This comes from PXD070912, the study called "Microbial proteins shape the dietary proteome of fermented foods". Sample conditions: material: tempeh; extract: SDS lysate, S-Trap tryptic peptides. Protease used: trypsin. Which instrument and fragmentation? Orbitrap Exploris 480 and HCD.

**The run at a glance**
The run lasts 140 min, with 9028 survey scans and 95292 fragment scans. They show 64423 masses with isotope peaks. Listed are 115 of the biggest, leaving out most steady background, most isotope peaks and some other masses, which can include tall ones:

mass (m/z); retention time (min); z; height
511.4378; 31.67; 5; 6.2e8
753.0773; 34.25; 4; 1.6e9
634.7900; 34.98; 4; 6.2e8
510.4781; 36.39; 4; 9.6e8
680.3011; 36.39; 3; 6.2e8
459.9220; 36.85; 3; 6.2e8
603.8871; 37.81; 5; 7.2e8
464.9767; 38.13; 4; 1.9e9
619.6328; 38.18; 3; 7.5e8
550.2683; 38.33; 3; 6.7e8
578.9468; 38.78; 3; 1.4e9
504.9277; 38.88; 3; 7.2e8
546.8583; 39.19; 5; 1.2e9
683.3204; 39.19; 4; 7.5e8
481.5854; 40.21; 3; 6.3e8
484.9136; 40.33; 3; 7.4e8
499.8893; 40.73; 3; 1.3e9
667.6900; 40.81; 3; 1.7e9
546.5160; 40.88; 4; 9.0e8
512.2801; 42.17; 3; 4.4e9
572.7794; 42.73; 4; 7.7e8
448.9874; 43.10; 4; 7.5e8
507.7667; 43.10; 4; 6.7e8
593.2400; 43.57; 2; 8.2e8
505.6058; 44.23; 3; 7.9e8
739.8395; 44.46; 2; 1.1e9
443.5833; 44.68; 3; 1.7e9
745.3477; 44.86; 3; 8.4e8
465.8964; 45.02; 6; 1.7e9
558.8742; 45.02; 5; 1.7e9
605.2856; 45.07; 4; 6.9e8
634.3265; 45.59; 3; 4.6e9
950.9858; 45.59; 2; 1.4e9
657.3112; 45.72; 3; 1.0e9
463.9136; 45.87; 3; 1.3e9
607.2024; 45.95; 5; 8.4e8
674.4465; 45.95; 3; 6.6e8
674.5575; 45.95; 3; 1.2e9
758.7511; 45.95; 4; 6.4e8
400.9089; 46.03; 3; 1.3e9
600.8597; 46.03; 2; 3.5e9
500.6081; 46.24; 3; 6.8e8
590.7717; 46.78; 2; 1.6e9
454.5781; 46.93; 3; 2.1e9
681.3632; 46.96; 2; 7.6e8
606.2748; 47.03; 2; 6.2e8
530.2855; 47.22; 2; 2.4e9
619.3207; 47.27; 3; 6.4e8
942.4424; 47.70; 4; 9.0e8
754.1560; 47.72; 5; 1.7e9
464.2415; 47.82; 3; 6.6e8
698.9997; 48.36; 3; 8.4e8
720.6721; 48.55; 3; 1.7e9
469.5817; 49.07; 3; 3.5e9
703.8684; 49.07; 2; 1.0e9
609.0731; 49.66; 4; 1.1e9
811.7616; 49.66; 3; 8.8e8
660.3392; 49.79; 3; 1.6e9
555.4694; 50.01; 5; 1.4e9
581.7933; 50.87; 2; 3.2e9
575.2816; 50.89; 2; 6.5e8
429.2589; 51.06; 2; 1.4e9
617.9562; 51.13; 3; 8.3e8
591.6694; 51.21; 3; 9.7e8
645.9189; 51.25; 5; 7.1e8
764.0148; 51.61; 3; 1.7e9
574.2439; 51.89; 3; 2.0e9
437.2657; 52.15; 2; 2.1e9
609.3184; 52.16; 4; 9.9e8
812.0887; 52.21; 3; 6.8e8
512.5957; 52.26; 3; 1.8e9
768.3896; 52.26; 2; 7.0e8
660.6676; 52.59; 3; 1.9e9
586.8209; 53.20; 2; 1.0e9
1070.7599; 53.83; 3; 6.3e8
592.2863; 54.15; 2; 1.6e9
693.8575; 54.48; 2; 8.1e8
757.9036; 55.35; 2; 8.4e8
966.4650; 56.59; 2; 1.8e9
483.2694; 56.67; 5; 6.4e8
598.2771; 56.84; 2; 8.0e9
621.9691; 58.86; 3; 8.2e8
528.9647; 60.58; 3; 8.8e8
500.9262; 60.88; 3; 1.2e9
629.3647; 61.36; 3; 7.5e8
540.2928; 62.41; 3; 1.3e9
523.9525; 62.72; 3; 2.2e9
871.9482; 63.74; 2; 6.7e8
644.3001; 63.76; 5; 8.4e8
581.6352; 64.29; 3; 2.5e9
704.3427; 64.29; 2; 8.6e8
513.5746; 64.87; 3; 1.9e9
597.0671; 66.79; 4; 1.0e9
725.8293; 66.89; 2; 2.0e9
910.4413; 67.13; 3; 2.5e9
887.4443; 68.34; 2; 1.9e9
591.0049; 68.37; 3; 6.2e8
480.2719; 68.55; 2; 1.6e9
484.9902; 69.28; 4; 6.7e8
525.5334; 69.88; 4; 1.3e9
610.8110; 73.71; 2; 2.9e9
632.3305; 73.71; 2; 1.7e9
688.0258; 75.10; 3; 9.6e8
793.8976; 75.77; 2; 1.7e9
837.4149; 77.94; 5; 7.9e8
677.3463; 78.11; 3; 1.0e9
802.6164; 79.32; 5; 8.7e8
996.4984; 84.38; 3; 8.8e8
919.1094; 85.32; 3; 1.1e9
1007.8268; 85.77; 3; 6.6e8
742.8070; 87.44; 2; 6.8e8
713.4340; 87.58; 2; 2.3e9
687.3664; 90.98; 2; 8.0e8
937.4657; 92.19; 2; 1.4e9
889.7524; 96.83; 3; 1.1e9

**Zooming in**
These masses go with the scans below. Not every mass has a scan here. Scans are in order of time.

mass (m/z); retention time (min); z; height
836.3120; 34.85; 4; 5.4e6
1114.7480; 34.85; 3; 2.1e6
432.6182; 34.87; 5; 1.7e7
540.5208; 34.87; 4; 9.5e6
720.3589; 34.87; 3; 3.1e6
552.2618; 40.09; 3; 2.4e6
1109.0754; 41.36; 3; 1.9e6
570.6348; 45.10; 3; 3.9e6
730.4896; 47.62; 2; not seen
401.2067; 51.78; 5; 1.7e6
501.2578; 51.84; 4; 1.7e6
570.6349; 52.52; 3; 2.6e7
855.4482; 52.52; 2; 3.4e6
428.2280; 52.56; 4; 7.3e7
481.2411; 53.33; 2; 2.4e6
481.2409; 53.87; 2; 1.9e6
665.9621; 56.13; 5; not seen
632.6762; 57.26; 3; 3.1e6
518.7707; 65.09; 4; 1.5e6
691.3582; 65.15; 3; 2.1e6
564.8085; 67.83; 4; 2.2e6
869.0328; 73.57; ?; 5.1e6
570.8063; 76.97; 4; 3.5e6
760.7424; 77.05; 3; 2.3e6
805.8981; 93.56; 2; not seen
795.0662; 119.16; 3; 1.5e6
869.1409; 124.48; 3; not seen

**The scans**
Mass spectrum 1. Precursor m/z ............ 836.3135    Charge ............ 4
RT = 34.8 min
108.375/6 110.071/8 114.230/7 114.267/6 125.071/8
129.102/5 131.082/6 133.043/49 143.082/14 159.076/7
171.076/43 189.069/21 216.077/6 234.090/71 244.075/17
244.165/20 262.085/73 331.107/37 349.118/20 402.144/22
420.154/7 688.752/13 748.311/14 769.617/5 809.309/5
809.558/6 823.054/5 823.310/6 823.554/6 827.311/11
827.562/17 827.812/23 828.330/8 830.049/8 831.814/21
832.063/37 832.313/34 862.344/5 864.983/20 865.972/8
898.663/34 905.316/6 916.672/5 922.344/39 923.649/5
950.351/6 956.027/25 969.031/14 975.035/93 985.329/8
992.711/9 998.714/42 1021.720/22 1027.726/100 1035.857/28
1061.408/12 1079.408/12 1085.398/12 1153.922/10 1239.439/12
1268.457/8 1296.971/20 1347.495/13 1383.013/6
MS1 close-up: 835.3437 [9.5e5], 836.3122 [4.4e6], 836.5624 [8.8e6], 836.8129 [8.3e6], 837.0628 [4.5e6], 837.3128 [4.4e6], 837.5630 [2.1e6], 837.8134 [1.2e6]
What each peak is: y2 +PK = 244.17 | y6 = 748.31 | y7 +N = 862.34 | y9 +GC[+57.0215] = 1079.41 | y10 +C[+57.0215] = 1239.44 | y11^2+ +H = 688.75 | y15^2+ = 905.32 | y16^2+ +C[+57.0215] = 985.33 | y17^2+ +T = 1035.86 | y18^2+ +V = 1085.40 | y19^2+ +H = 1153.92 | y19^3+ = 769.62 | y22^2+ +GGD = 1268.46 | y23^2+ +G = 1296.97 | y23^3+ = 864.98 | y24^2+ +T = 1347.50 | y24^3+ = 898.66 | y25^2+ +A = 1383.01 | y25^3+ = 922.34 | y26^3+ +T = 956.03 | y27^3+ +G = 975.04 | y28^3+ +A = 998.71 | y29^3+ +S = 1027.73 | y30^3+ +T = 1061.41 | b2 +C[+57.0215]T = 262.09 | b3 +S = 349.12 | b4 +A = 420.15 | y1-18 = 129.10 | b2-18 = 244.08 | b3-18 = 331.11 | b4-18 = 402.14 | a1 = 133.04 | a2 = 234.09 | prec-18^4+ = 831.81 | prec-17^4+ = 832.06 | int. SA-28 = 131.08 | int. SA = 159.08 | imm(H) = 110.07 | prec-17^4+ 13C = 832.31
Assignment: C[+57.0215]TSAGTATGGGDHVTC[+57.0215]SC[+57.0215]GEHC[+57.0215]GC[+57.0215]NPC[+57.0215]SC[+57.0215]PK - near certain

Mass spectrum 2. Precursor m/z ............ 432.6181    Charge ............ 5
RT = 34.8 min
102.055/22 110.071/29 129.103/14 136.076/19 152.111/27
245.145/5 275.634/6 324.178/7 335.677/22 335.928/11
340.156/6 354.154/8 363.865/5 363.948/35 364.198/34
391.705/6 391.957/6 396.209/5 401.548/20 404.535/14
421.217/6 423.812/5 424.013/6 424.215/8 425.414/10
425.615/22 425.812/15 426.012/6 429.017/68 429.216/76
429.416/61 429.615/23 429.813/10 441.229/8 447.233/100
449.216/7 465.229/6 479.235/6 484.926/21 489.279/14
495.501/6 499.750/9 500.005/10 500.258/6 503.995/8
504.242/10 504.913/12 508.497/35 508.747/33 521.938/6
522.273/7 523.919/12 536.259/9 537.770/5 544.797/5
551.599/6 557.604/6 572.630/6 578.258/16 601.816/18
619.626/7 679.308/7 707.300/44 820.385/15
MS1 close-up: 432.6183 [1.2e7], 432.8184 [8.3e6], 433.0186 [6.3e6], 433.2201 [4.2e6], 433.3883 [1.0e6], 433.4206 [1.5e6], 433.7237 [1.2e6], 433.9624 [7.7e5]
What each peak is: y2^2+ +RK = 152.11 | y4 +GE = 489.28 | y4^2+ = 245.15 | y6^2+ +GT = 324.18 | y10^2+ = 544.80 | y11^2+ +N = 601.82 | y11^3+ = 401.55 | y12^3+ +H = 447.23 | y13^3+ +L = 484.93 | b3 +YRE = 449.22 | b4 +E = 578.26 | b5 +E = 707.30 | b5^2+ = 354.15 | b6 +L = 820.39 | b12^3+ = 504.91 | b13^3+ +G = 523.92 | b14^3+ +T = 557.60 | b16^3+ +GE = 619.63 | y1-18 = 129.10 | a3 = 421.22 | a5 = 679.31 | prec-18^5+ = 429.02 | prec-17^5+ = 429.22 | imm(E) = 102.06 | imm(H) = 110.07 | imm(Y) = 136.08 | prec-17^5+ 13C = 429.42 | prec-17^5+ 13C2 = 429.62 | prec-17^5+ 13C3 = 429.81
Assignment: YREEELHNLRGDGTGERK - near certain

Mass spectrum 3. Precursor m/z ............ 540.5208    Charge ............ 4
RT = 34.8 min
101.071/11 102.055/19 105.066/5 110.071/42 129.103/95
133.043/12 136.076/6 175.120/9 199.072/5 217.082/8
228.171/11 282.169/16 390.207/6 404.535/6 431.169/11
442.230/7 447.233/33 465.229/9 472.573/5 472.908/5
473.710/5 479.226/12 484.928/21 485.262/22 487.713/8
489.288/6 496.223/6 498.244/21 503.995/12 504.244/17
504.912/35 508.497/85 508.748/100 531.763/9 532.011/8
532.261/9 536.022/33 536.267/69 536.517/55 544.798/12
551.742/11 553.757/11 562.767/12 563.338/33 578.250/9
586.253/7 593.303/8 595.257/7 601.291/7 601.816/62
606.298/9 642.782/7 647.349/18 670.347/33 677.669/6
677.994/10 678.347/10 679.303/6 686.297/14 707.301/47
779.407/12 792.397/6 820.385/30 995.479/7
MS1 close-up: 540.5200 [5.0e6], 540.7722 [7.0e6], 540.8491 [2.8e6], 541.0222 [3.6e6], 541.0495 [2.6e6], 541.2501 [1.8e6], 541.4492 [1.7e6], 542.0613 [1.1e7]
The same neutral mass as scan 2, in a different charge state and at about the same time. The peaks in common include scan 2's b5, b6, b12^3+, y10^2+, y11^2+, y12^3+ and y13^3+.
What each peak is: y6 = 647.35 | y10^2+ = 544.80 | y11^2+ +N = 601.82 | y12^2+ +H = 670.35 | y12^3+ = 447.23 | y13^3+ +L = 484.93 | b5 = 707.30 | b6 +L = 820.39 | b7^2+ +H = 479.23 | b12^3+ = 504.91 | y1-18 = 129.10 | y11-17^2+ = 593.30 | a5 = 679.30 | prec-18^4+ = 536.02 | prec-17^4+ = 536.27 | imm(E) = 102.06 | imm(H) = 110.07 | imm(Y) = 136.08 | y13^3+ 13C = 485.26 | prec-17^4+ 13C = 536.52
Assignment: YREEELHNLRGDGTGERK - very likely

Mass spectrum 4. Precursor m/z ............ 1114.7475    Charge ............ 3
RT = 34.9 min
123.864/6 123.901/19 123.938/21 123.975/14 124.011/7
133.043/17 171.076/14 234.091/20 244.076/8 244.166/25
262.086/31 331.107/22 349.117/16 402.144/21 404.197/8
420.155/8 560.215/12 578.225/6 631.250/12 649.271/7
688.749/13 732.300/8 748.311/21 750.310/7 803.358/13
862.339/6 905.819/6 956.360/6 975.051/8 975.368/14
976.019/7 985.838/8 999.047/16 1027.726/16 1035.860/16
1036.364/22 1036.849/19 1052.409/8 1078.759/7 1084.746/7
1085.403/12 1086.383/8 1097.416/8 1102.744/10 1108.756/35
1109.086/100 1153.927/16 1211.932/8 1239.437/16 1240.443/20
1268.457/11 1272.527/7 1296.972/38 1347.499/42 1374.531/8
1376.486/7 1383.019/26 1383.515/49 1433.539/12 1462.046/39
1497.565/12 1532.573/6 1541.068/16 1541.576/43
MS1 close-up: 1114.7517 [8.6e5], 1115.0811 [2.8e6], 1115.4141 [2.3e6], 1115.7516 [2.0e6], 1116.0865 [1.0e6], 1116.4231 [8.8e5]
Same neutral mass as scan 1, at another charge and at about the same time. Recurring here: scan 1's y17^2+, y18^2+, y19^2+, y22^2+, y23^2+, y24^2+, y25^2+ and y29^3+.
What each peak is: y2 +PK = 244.17 | y3 +C[+57.0215] = 404.20 | y6 +PC[+57.0215]S = 748.31 | y7 +N = 862.34 | y10 +C[+57.0215]GC[+57.0215] = 1239.44 | y11 +H = 1376.49 | y11^2+ = 688.75 | y17^2+ = 1035.86 | y18^2+ +V = 1085.40 | y19^2+ +H = 1153.93 | y22^2+ +GGD = 1268.46 | y23^2+ +G = 1296.97 | y24^2+ +T = 1347.50 | y25^2+ +A = 1383.02 | y26^2+ +T = 1433.54 | y27^2+ +G = 1462.05 | y28^2+ +A = 1497.57 | y29^2+ +S = 1541.07 | y29^3+ = 1027.73 | b2 +C[+57.0215]T = 262.09 | b3 +S = 349.12 | b4 +A = 420.16 | b6 +GT = 578.23 | b7 +A = 649.27 | b8 +T = 750.31 | b14 = 1272.53 | b21^2+ = 1052.41 | y29-17^2+ = 1532.57 | b2-18 = 244.08 | b3-18 = 331.11 | b4-18 = 402.14 | b6-18 = 560.22 | b7-18 = 631.25 | b8-18 = 732.30 | a1 = 133.04 | a2 = 234.09 | prec-18^3+ = 1108.76 | prec-17^3+ = 1109.09 | y17^2+ 13C = 1036.36 | y10 13C = 1240.44 | y25^2+ 13C = 1383.52 | y29^2+ 13C = 1541.58
Assignment: C[+57.0215]TSAGTATGGGDHVTC[+57.0215]SC[+57.0215]GEHC[+57.0215]GC[+57.0215]NPC[+57.0215]SC[+57.0215]PK - near certain

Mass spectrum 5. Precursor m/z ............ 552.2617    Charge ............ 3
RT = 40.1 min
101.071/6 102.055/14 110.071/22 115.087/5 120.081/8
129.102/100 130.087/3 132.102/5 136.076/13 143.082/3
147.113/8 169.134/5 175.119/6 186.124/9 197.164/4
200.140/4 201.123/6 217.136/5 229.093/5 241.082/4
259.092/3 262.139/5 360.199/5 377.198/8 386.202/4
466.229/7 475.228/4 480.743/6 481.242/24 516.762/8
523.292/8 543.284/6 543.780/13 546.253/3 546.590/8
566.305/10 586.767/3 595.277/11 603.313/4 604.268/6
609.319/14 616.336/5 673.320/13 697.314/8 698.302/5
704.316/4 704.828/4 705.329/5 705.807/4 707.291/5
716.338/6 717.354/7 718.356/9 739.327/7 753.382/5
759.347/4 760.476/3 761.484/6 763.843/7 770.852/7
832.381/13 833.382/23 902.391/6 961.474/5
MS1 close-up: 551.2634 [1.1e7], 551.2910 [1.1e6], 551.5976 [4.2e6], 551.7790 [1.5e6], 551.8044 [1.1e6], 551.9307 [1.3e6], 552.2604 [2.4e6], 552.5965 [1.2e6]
What each peak is: y2 +KD = 262.14 | y4 +FG = 466.23 | y7 +SAD = 739.33 | y8 +Y = 902.39 | y13^2+ = 707.29 | y14^2+ +L = 763.84 | b6 = 616.34 | b7 +H = 753.38 | b7^2+ = 377.20 | b11^2+ = 595.28 | b13^2+ +FG = 697.31 | y13-18^2+ = 698.30 | b11-17^2+ = 586.77 | prec-18^3+ = 546.25 | prec-17^3+ = 546.59 | imm(E) = 102.06 | imm(H) = 110.07 | imm(F) = 120.08 | imm(Y) = 136.08
Assignment: KLESSAHYSADFGKD - near certain

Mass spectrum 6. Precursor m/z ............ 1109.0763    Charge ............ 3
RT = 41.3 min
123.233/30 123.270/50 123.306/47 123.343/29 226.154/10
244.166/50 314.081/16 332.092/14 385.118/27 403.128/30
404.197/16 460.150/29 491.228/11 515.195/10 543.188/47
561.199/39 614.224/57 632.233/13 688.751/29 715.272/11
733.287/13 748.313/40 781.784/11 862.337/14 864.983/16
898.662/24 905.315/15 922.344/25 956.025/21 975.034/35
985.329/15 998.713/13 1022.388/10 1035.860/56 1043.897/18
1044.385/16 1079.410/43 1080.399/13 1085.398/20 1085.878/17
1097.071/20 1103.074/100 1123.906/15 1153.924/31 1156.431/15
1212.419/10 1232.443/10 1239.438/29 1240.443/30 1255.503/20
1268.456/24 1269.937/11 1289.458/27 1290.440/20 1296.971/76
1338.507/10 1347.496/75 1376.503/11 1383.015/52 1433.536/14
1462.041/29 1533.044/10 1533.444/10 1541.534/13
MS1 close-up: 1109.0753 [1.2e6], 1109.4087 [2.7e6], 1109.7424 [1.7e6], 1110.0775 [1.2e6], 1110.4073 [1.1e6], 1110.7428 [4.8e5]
Compared with scan 4, the neutral mass is about 17.01 Da lighter. Shared peaks include scan 4's y18^2+, y19^2+, y22^2+, y23^2+, y24^2+, y25^2+, y26^2+ and y27^2+. Moved by the same mass, divided by the ion's charge: that scan's b6 to 561.20, b8 to 733.29, b14 to 1255.50, b21^2+ to 1043.90.
What each peak is: y2 +PK = 244.17 | y3 +C[+57.0215] = 404.20 | y4 +S = 491.23 | y6 +PC[+57.0215] = 748.31 | y8 +C[+57.0215]N = 1022.39 | y9 +G = 1079.41 | y10 +C[+57.0215] = 1239.44 | y11 +H = 1376.50 | y11^2+ = 688.75 | y13^2+ +GE = 781.78 | y15^2+ +SC[+57.0215] = 905.32 | y16^2+ +C[+57.0215] = 985.33 | y17^2+ +T = 1035.86 | y18^2+ +V = 1085.40 | y19^2+ +H = 1153.92 | y22^2+ +GGD = 1268.46 | y23^2+ +G = 1296.97 | y24^2+ +T = 1347.50 | y25^2+ +A = 1383.02 | y26^2+ +T = 1433.54 | y27^2+ +G = 1462.04 | y28^3+ +A = 998.71 | b3 +C[+39.9949]TS = 332.09 | b4 +A = 403.13 | b5 +G = 460.15 | b6 +T = 561.20 | b7 +A = 632.23 | b8 +T = 733.29 | b13 = 1156.43 | b14 +V = 1255.50 | b21^2+ = 1043.90 | b22^2+ +C[+57.0215] = 1123.91 | b24^2+ +GC[+57.0215] = 1232.44 | b25^2+ +N = 1289.46 | b29^2+ = 1541.53 | y2-18 = 226.15 | y24-18^2+ = 1338.51 | b3-18 = 314.08 | b4-18 = 385.12 | b6-18 = 543.19 | b7-18 = 614.22 | b8-18 = 715.27 | prec-18^3+ = 1103.07 | y10 13C = 1240.44
Assignment: C[+39.9949]TSAGTATGGGDHVTC[+57.0215]SC[+57.0215]GEHC[+57.0215]GC[+57.0215]NPC[+57.0215]SC[+57.0215]PK - likely

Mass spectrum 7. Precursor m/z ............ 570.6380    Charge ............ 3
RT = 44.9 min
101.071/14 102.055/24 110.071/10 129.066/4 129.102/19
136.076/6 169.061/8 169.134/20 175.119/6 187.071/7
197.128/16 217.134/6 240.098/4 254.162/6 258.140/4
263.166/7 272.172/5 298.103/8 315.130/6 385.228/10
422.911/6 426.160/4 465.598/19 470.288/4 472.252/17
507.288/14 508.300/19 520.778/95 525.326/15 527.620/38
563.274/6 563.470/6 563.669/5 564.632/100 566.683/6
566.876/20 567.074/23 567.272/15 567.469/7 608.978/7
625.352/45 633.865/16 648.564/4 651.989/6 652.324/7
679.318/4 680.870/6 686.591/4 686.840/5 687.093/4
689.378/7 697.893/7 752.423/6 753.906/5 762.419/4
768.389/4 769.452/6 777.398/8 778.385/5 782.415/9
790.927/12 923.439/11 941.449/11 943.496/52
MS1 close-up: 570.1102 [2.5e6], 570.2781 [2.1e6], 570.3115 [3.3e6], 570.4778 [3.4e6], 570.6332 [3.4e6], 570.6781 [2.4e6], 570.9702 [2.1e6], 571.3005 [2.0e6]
What each peak is: y1 +R = 175.12 | y2 +P = 272.17 | y4 +PR = 525.33 | y4^2+ = 263.17 | y6 +PF = 769.45 | y6^2+ = 385.23 | y8^2+ +PF = 507.29 | y10^2+ +PR = 633.87 | y11^2+ +Q = 697.89 | y11^3+ = 465.60 | y12^2+ +E = 762.42 | y13^2+ +G = 790.93 | y13^3+ = 527.62 | b2 +EG = 187.07 | b8 = 941.45 | b13^2+ = 768.39 | y2-18 = 254.16 | y4-17 = 508.30 | y6-17 = 752.42 | y10-17^2+ = 625.35 | y11-17^2+ = 689.38 | y12-17^2+ = 753.91 | y13-17^2+ = 782.42 | b2-18 = 169.06 | b3-18 = 298.10 | b4-18 = 426.16 | b6-18 = 679.32 | b8-18 = 923.44 | a1 = 102.06 | prec-18^3+ = 564.63 | int. GEQ = 315.13 | imm(Q) = 101.07
Assignment: EGEQPRPFPFPRPR - near certain

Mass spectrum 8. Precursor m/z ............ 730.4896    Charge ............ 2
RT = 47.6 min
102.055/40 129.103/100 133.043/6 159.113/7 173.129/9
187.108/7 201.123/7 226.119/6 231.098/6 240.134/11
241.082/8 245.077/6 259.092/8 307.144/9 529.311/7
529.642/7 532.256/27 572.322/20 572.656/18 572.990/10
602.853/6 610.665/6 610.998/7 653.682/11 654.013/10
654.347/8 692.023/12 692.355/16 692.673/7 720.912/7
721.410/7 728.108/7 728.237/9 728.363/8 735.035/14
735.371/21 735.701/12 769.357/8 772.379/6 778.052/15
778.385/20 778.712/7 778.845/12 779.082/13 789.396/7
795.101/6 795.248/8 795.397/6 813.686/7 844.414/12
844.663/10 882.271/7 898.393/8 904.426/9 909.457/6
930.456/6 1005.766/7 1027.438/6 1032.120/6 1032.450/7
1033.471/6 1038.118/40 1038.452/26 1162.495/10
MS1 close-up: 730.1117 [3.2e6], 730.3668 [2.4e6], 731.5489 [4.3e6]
What each peak is: no ion series assigned
Assignment: none found

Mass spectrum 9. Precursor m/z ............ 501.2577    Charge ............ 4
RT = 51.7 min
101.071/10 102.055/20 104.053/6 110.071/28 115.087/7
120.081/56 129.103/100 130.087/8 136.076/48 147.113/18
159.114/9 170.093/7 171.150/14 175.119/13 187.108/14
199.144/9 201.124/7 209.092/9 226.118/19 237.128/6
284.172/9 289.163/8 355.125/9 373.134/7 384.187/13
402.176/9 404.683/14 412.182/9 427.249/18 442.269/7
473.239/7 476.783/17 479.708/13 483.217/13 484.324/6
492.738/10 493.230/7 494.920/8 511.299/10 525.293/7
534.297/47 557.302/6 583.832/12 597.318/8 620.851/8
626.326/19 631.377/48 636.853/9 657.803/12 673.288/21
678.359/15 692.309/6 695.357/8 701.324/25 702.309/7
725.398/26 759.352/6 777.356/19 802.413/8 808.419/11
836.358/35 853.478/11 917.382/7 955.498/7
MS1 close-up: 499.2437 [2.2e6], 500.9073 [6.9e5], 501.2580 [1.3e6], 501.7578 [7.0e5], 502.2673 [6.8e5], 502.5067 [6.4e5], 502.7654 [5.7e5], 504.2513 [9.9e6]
What each peak is: y1 +K = 147.11 | y2 +H = 284.17 | y5 +GAV = 511.30 | y6 +N[+0.9840] = 626.33 | y7 +V = 725.40 | y8^2+ +K = 427.25 | y9^2+ +V = 476.78 | y10^2+ +D = 534.30 | y11^2+ +V = 583.83 | b3 +TYH = 402.18 | b6 +VGD = 673.29 | b7 +Y = 836.36 | y1-18 = 129.10 | y1-17 = 130.09 | y10-18^2+ = 525.29 | int. VDVK = 442.27 | imm(H) = 110.07 | imm(Y) = 136.08
Assignment: TYHVGDYVDVKVN[+0.9840]GAVHK - near certain

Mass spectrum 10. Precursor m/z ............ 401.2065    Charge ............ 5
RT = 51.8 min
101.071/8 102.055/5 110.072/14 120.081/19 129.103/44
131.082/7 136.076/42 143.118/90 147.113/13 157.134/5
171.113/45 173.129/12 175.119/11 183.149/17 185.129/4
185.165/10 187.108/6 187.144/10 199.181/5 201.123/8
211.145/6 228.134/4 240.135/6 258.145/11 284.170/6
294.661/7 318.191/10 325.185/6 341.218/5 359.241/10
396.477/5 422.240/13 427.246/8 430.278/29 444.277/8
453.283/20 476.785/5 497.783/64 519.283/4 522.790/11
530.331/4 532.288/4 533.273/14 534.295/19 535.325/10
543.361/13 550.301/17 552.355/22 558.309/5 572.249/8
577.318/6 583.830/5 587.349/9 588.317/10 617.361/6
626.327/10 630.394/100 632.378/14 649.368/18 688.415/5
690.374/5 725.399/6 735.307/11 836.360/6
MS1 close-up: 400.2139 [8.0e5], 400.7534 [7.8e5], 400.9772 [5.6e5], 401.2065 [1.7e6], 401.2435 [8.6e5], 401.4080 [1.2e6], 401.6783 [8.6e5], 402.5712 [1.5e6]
Same neutral mass as scan 9, in a different charge state and at about the same time. Recurring here: that scan's y1, y2, y6, y7, y8^2+, y9^2+, y10^2+ and y11^2+.
What each peak is: y1 +K = 147.11 | y2 +H = 284.17 | y6 = 626.33 | y7 +V = 725.40 | y8^2+ +K = 427.25 | y9^2+ +V = 476.79 | y9^3+ = 318.19 | y10^2+ +D = 534.30 | y11^2+ +V = 583.83 | b7 = 836.36 | y1-18 = 129.10 | imm(H) = 110.07 | imm(Y) = 136.08
Assignment: TYHVGDYVDVKVN[+0.9840]GAVHK - likely

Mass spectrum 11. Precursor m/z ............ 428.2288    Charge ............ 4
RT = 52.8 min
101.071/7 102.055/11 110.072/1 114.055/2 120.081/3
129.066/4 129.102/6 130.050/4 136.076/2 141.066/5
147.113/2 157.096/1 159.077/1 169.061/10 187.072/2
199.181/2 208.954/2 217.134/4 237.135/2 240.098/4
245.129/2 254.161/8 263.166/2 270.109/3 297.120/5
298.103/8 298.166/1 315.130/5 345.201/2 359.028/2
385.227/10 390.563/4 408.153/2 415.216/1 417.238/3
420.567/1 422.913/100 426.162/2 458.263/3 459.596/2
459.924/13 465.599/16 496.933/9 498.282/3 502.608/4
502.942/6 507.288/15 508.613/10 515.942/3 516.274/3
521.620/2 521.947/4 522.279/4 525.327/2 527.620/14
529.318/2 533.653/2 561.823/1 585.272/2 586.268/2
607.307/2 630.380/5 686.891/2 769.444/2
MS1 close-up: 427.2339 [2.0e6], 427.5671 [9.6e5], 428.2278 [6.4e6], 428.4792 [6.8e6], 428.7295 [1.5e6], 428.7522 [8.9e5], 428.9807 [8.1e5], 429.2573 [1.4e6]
The same neutral mass as scan 7, in a different charge state, but 8 min later. Recurring here: scan 7's b2, y4, y4^2+, y6, y6^2+, y8^2+, y11^3+ and y13^3+.
What each peak is: y4 = 525.33 | y4^2+ = 263.17 | y6 +PF = 769.44 | y6^2+ = 385.23 | y8^2+ +PF = 507.29 | y9^3+ +R = 390.56 | y10^3+ +P = 422.91 | y11^3+ +Q = 465.60 | y12^3+ +E = 508.61 | y13^3+ +G = 527.62 | b2 +EG = 187.07 | y2-18 = 254.16 | b2-18 = 169.06 | b3-18 = 298.10 | b4-18 = 426.16 | a1 = 102.06 | a2 = 159.08 | int. PF-28 = 217.13 | int. PF = 245.13 | int. GEQ-18 = 297.12 | int. GEQ = 315.13 | int. PRPF = 498.28 | imm(Q) = 101.07 | imm(F) = 120.08
Assignment: EGEQPRPFPFPRPR - near certain

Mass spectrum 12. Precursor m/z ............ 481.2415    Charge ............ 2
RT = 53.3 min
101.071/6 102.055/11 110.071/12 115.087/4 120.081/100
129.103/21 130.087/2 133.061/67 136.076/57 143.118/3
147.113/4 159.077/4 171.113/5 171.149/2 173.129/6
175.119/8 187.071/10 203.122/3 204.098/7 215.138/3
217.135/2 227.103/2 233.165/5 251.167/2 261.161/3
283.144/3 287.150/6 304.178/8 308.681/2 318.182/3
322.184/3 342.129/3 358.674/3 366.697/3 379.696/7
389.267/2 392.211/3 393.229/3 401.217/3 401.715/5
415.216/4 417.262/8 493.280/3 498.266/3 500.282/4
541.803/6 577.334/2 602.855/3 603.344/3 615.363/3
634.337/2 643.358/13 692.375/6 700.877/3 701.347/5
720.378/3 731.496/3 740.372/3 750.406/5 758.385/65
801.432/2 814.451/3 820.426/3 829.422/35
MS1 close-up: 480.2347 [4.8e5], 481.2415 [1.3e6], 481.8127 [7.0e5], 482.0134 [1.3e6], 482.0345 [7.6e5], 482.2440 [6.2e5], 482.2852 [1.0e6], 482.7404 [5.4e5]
What each peak is: y1 +N = 133.06 | y2 +A = 204.10 | b2 +FR = 304.18 | b3 +L = 417.26 | b5 +PE = 643.36 | b5^2+ = 322.18 | b6 +D = 758.39 | b6^2+ = 379.70 | b7 +A = 829.42 | b7^2+ = 415.22 | y2-17 = 187.07 | b2-17 = 287.15 | b6-18 = 740.37 | a3 = 389.27 | a5 = 615.36 | a7 = 801.43 | int. PE = 227.10 | int. PED = 342.13 | imm(E) = 102.06 | imm(F) = 120.08
Assignment: FRLPEDAN - very likely

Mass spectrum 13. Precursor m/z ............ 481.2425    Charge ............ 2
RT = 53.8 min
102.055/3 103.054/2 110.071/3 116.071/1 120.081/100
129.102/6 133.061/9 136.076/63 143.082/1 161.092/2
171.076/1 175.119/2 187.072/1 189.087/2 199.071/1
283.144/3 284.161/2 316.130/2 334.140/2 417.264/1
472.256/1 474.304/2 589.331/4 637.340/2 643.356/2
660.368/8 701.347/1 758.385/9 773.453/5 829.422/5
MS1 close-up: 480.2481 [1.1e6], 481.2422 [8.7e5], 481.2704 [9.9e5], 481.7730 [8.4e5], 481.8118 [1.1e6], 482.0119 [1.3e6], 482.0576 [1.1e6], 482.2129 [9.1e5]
Same precursor as scan 12 and at about the same time. Shared peaks include that scan's b3, b5, b6, b7 and y1.
What each peak is: y1 +N = 133.06 | b3 +FRL = 417.26 | b5 +PE = 643.36 | b6 +D = 758.39 | b7 +A = 829.42 | y2-17 = 187.07 | imm(E) = 102.06 | imm(F) = 120.08
Assignment: FRLPEDAN - likely

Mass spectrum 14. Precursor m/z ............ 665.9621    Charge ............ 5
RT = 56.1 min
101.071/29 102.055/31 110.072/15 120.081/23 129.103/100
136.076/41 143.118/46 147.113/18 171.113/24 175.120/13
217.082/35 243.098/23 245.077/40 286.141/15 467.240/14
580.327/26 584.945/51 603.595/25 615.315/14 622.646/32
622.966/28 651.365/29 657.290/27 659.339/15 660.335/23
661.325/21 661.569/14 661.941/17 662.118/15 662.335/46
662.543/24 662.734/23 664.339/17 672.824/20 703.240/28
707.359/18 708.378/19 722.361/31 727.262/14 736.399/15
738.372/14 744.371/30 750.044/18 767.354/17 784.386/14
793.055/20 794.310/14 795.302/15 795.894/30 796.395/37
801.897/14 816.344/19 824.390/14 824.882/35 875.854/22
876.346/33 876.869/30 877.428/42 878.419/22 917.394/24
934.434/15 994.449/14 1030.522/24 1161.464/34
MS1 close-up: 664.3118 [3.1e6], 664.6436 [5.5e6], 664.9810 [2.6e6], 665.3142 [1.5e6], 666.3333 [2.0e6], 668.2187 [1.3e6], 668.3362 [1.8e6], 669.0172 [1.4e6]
What each peak is: no ion series assigned
Assignment: none found

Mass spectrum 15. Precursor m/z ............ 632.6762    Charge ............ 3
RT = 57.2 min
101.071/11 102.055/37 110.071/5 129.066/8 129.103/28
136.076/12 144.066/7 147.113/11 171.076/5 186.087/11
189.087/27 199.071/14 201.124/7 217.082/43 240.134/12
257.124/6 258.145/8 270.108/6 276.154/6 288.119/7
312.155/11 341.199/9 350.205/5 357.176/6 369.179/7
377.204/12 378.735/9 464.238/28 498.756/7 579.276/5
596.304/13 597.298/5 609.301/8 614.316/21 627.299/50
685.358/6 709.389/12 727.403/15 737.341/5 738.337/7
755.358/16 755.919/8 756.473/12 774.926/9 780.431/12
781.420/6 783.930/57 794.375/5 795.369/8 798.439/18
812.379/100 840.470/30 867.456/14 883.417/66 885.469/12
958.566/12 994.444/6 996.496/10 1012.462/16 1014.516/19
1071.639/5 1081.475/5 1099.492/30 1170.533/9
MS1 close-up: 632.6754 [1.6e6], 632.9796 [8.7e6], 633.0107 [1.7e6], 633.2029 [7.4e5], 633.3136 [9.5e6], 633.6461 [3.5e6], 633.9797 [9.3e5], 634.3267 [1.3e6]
What each peak is: y1 +K = 147.11 | y7^2+ = 378.74 | y9 +TT = 958.57 | y10 +I = 1071.64 | y15^2+ = 783.93 | y16^2+ +I = 840.47 | b2 +DT = 217.08 | y1-18 = 129.10 | y2-17 = 201.12 | y15-18^2+ = 774.93 | b2-18 = 199.07 | b3-18 = 312.16 | b4-18 = 369.18 | a2 = 189.09 | imm(E) = 102.06 | imm(H) = 110.07
Assignment: DTIGSVDHITTPLAEKAK - very likely
Apparently also in the isolation window: EKLQDIASEAGQYSTEK, charge 3, m/z 632.98; its peaks: b2 = 258.15 | y2 = 276.15 | y3 = 377.20 | y4 = 464.24 | b5 = 614.32 | y5 = 627.30 | b6 = 727.40 | y6 = 755.36 | b7 = 798.44 | y7 = 812.38 | y8 = 883.42 | b8 = 885.47 | y9 = 1012.46 | b9 = 1014.52 | y10 = 1099.49 | y11 = 1170.53

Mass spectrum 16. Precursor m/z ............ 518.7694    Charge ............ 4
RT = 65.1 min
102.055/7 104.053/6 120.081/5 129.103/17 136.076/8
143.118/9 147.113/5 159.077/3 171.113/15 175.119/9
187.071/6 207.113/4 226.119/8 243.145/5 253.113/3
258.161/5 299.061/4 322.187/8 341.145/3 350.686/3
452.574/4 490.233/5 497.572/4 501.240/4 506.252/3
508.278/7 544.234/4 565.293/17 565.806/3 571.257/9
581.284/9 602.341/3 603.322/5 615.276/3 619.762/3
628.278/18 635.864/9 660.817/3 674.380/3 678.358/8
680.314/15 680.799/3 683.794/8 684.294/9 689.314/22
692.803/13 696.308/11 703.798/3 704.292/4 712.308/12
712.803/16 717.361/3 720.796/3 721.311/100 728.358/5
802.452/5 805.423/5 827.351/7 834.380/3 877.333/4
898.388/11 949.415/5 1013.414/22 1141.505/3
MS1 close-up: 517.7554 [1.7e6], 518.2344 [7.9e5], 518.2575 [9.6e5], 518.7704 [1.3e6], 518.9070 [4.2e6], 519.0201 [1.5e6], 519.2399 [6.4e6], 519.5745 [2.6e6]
What each peak is: y1 +K = 147.11 | y5 = 674.38 | y6 +M = 805.42 | y8^2+ +PI = 508.28 | y11^2+ +PEN = 678.36 | y11^3+ = 452.57 | b4 = 490.23 | b5 +I = 603.32 | b6 +N = 717.36 | y1-18 = 129.10 | imm(E) = 102.06 | imm(M) = 104.05
Assignment: KTMEINPENPIMEELRK - very likely
Apparently also in the isolation window: IGENKDAM[+15.9949]DGWFR, charge 3, m/z 518.91; its peaks: b2 = 171.11 | y1 = 175.12 | y2 = 322.19 | y5 = 680.31 | b7 = 728.36 | y6 = 827.35 | y7 = 898.39 | y8 = 1013.41 | y9 = 1141.51

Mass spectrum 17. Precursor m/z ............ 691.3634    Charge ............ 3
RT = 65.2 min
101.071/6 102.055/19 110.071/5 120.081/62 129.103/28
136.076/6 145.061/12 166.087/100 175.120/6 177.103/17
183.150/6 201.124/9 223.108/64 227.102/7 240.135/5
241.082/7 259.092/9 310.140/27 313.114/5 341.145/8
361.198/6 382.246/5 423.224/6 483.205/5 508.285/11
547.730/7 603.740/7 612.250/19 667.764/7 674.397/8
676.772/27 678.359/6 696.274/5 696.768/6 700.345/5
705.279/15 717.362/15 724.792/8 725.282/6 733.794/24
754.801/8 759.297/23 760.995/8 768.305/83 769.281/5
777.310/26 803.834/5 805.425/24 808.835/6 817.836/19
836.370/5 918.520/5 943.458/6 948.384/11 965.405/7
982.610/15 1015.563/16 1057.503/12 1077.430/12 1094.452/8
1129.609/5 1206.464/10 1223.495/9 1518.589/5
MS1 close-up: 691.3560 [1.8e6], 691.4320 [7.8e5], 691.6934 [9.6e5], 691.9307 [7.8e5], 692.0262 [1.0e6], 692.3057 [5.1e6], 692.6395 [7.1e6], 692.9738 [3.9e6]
Same neutral mass as scan 16, in a different charge state and at about the same time. Shared peaks include scan 16's b6, y6, y8^2+ and y11^2+.
What each peak is: y6 = 805.43 | y8 +PI = 1015.56 | y8^2+ = 508.29 | y9 +N = 1129.61 | y11^2+ +PE = 678.36 | b6 = 717.36 | b8 +PE = 943.46 | b9 +N = 1057.50 | y1-18 = 129.10 | imm(E) = 102.06
Assignment: KTMEINPENPIMEELRK - very likely

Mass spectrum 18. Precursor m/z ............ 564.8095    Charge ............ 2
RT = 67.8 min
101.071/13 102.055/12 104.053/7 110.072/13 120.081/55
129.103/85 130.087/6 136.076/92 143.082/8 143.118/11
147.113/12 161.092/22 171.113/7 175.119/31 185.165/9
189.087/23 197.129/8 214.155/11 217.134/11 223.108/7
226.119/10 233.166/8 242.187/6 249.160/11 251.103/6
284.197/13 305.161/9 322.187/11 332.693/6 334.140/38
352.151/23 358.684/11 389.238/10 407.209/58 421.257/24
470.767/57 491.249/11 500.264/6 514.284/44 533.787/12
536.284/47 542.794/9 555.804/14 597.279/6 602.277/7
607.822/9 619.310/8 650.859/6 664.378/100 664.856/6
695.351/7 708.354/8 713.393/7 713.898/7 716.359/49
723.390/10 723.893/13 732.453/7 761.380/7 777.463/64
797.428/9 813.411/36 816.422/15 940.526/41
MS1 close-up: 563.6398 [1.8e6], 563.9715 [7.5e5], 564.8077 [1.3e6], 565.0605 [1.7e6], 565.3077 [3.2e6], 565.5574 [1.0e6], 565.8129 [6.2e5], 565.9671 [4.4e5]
What each peak is: y1 +R = 175.12 | y2 +F = 322.19 | y3 +V = 421.26 | y4 +D = 536.28 | y5 +K = 664.38 | y5^2+ = 332.69 | y6 +L = 777.46 | y6^2+ = 389.24 | y7 +Y = 940.53 | y7^2+ = 470.77 | y8^2+ +S = 514.28 | b2 +TS = 189.09 | b3 +Y = 352.15 | b6 +LKD = 708.35 | y2-17 = 305.16 | b3-18 = 334.14 | a2 = 161.09 | prec-18^2+ = 555.80 | int. SY-28 = 223.11 | int. LK = 242.19 | int. SY = 251.10 | imm(F) = 120.08 | imm(Y) = 136.08
Assignment: TSYLKDVFR - near certain

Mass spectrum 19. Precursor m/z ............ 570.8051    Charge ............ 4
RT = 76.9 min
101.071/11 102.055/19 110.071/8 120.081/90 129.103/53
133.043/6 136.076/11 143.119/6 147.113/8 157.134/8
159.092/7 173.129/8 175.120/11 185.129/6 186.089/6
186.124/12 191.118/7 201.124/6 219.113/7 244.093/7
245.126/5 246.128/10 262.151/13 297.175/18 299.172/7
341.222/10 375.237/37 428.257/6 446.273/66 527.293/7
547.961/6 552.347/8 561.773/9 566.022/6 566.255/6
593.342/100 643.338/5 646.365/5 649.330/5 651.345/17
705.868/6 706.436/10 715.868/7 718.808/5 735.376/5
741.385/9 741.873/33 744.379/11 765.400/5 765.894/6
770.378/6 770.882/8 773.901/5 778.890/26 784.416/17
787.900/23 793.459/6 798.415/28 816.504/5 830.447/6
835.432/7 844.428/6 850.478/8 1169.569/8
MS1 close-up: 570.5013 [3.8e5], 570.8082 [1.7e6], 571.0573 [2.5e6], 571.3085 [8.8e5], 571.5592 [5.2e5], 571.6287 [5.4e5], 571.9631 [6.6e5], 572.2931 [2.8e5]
What each peak is: y1 +R = 175.12 | y2 +S = 262.15 | y3 +I = 375.24 | y4 +A = 446.27 | y5 +F = 593.34 | y5^2+ = 297.18 | y6 +I = 706.44 | y7 +S = 793.46 | y8 +G = 850.48 | b2 +GK = 186.12 | b4 +LE = 428.26 | b7 +KLF = 816.50 | b11^2+ = 651.35 | b12^2+ +E = 715.87 | b13^2+ +G = 744.38 | b14^2+ +S = 787.90 | b15^2+ +I = 844.43 | y2-17 = 245.13 | b13-18^2+ = 735.38 | b14-18^2+ = 778.89 | b15-18^2+ = 835.43 | int. AI-28 = 157.13 | int. SI-28 = 173.13 | int. AI = 185.13 | int. FA-28 = 191.12 | int. SI = 201.12 | int. FA = 219.11 | int. DQ = 244.09 | imm(Q) = 101.07 | imm(E) = 102.06 | imm(F) = 120.08
Assignment: GKLEKLFDQQNEGSIFAISR - near certain

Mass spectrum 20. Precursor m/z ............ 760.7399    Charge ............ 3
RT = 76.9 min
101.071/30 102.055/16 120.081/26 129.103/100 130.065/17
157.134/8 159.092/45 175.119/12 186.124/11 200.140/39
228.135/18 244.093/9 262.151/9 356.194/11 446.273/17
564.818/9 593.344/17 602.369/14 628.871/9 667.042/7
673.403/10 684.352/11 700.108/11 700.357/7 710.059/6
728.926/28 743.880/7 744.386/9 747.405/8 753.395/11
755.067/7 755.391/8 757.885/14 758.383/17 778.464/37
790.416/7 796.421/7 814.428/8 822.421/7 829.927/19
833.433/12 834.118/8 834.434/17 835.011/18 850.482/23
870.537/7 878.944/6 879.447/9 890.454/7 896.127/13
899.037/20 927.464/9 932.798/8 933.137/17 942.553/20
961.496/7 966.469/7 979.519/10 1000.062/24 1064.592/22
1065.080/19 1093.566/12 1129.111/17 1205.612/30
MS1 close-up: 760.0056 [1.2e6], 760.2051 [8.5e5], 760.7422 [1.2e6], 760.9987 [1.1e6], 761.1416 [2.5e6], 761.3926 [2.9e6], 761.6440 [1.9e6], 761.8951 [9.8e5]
Same neutral mass as scan 19, at another charge and at about the same time. Shared peaks include scan 19's b2, b13^2+, y1, y2, y4, y5 and y8.
What each peak is: y1 +R = 175.12 | y2 +S = 262.15 | y4 +AI = 446.27 | y5 +F = 593.34 | y8 +GSI = 850.48 | y9 +E = 979.52 | y10 +N = 1093.57 | b2 +GK = 186.12 | b13^2+ = 744.39 | prec-17^3+ = 755.07 | imm(Q) = 101.07 | imm(E) = 102.06 | imm(F) = 120.08
Assignment: GKLEKLFDQQNEGSIFAISR - very likely

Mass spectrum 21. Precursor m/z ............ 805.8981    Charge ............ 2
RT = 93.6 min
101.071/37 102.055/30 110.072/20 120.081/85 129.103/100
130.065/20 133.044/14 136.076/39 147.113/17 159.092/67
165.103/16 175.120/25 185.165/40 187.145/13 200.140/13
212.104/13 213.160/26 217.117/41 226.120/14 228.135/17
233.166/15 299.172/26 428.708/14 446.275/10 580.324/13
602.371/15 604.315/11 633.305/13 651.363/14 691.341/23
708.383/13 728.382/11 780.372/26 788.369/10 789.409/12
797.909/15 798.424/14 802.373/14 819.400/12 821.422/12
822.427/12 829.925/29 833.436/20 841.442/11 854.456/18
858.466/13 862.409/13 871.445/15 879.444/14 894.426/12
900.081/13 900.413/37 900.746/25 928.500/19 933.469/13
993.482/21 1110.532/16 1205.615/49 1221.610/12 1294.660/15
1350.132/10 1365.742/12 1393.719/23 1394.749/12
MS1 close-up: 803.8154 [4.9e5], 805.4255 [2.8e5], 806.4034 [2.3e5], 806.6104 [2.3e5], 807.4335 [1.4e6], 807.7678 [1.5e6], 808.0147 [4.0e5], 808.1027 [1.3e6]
What each peak is: y1 +R = 175.12 | y6 = 633.31 | y7 +F = 780.37 | y8 +V = 879.44 | y9 +N = 993.48 | y11 +DL = 1221.61 | y8-17 = 862.41 | a2 = 233.17 | imm(E) = 102.06 | imm(F) = 120.08
Assignment: LFEDLNVFGNTDAR - likely

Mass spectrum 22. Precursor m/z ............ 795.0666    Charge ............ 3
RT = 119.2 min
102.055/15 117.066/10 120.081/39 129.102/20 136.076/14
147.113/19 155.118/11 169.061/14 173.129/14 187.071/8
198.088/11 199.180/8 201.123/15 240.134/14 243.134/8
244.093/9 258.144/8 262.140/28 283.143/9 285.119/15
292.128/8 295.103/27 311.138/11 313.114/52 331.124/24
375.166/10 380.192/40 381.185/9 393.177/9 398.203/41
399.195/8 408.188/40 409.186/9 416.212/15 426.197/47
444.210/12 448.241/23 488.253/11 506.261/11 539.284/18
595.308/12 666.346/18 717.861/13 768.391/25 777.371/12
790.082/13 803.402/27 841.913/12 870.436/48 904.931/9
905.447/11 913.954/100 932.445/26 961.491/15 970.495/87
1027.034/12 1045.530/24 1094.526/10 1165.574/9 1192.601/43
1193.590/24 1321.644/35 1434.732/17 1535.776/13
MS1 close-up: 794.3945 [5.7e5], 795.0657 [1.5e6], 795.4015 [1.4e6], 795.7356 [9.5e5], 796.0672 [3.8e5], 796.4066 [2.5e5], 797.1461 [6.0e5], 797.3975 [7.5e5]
What each peak is: y1 +K = 147.11 | y2 +D = 262.14 | y4 +SV = 448.24 | y5 +F = 595.31 | y6 +A = 666.35 | y7 +H = 803.40 | y8 +E = 932.45 | y9 +L = 1045.53 | y10 +F = 1192.60 | y11 +E = 1321.64 | y12 +L = 1434.73 | y12^2+ = 717.86 | y13 +T = 1535.78 | y13^2+ = 768.39 | y15^2+ +GF = 870.44 | y16^2+ +S = 913.95 | y17^2+ +L = 970.50 | y18^2+ +I = 1027.03 | b2 +EG = 187.07 | b3 +G = 244.09 | b4 +S = 331.12 | b5 +I = 444.21 | y1-18 = 129.10 | y16-17^2+ = 905.45 | y17-18^2+ = 961.49 | b2-18 = 169.06 | b4-18 = 313.11 | b5-18 = 426.20 | b6-18 = 539.28 | a1 = 102.06 | a5 = 416.21 | int. SI-28 = 173.13 | int. SI = 201.12 | int. GSI-18 = 240.13 | int. LE = 243.13 | int. GSI = 258.14 | int. SGF = 292.13 | int. LEH = 380.19 | int. SGFT = 393.18 | imm(F) = 120.08
Assignment: EGGSILSGFTLEFLEHAFSVDK - near certain

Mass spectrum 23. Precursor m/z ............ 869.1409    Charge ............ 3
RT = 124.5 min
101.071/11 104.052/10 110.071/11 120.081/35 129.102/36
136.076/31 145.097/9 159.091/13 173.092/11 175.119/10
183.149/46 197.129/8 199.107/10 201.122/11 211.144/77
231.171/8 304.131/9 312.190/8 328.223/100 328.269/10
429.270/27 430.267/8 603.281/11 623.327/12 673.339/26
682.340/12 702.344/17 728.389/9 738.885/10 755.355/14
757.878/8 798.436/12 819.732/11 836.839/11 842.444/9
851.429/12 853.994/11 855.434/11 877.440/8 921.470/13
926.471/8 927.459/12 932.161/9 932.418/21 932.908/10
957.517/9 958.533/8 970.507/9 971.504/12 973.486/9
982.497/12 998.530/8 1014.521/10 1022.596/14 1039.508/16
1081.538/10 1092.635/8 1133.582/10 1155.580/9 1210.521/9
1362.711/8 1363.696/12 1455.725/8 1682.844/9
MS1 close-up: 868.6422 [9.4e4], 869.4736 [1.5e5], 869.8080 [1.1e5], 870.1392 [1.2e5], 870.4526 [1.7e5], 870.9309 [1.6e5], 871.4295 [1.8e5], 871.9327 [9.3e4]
What each peak is: y2 +LV = 231.17 | y3 +P = 328.22 | y4 +T = 429.27 | b2 +TA = 173.09 | b3 +M = 304.13 | b6 +ADL = 603.28 | b7 +V = 702.34 | b16 = 1682.84 | b18^2+ +GN = 927.46 | a2 = 145.10 | int. LTP = 312.19 | imm(M) = 104.05 | imm(H) = 110.07 | imm(F) = 120.08
Assignment: TAMADLVLGNLDAHFLGNPLLTPLV - very likely

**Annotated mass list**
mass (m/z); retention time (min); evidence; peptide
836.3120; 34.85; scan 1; C[+57.0215]TSAGTATGGGDHVTC[+57.0215]SC[+57.0215]GEHC[+57.0215]GC[+57.0215]NPC[+57.0215]SC[+57.0215]PK
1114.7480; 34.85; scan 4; C[+57.0215]TSAGTATGGGDHVTC[+57.0215]SC[+57.0215]GEHC[+57.0215]GC[+57.0215]NPC[+57.0215]SC[+57.0215]PK
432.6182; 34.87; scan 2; YREEELHNLRGDGTGERK
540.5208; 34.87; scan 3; YREEELHNLRGDGTGERK
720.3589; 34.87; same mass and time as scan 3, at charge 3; YREEELHNLRGDGTGERK
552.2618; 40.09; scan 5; KLESSAHYSADFGKD
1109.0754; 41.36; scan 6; C[+39.9949]TSAGTATGGGDHVTC[+57.0215]SC[+57.0215]GEHC[+57.0215]GC[+57.0215]NPC[+57.0215]SC[+57.0215]PK (uncertain)
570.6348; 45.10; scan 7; EGEQPRPFPFPRPR
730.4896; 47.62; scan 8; no label
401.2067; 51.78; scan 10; TYHVGDYVDVKVN[+0.9840]GAVHK (uncertain)
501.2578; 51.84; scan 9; TYHVGDYVDVKVN[+0.9840]GAVHK
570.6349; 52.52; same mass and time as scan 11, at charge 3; EGEQPRPFPFPRPR
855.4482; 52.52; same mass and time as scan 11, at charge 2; EGEQPRPFPFPRPR
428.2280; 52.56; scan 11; EGEQPRPFPFPRPR
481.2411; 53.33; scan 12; FRLPEDAN
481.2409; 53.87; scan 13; FRLPEDAN (uncertain)
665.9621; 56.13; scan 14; no label
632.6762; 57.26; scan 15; DTIGSVDHITTPLAEKAK
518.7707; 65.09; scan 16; KTMEINPENPIMEELRK
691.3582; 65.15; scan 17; KTMEINPENPIMEELRK
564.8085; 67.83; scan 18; TSYLKDVFR
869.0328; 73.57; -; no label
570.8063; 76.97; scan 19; GKLEKLFDQQNEGSIFAISR
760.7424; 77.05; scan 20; GKLEKLFDQQNEGSIFAISR
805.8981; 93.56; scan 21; LFEDLNVFGNTDAR (uncertain)
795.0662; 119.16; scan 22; EGGSILSGFTLEFLEHAFSVDK
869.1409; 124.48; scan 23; TAMADLVLGNLDAHFLGNPLLTPLV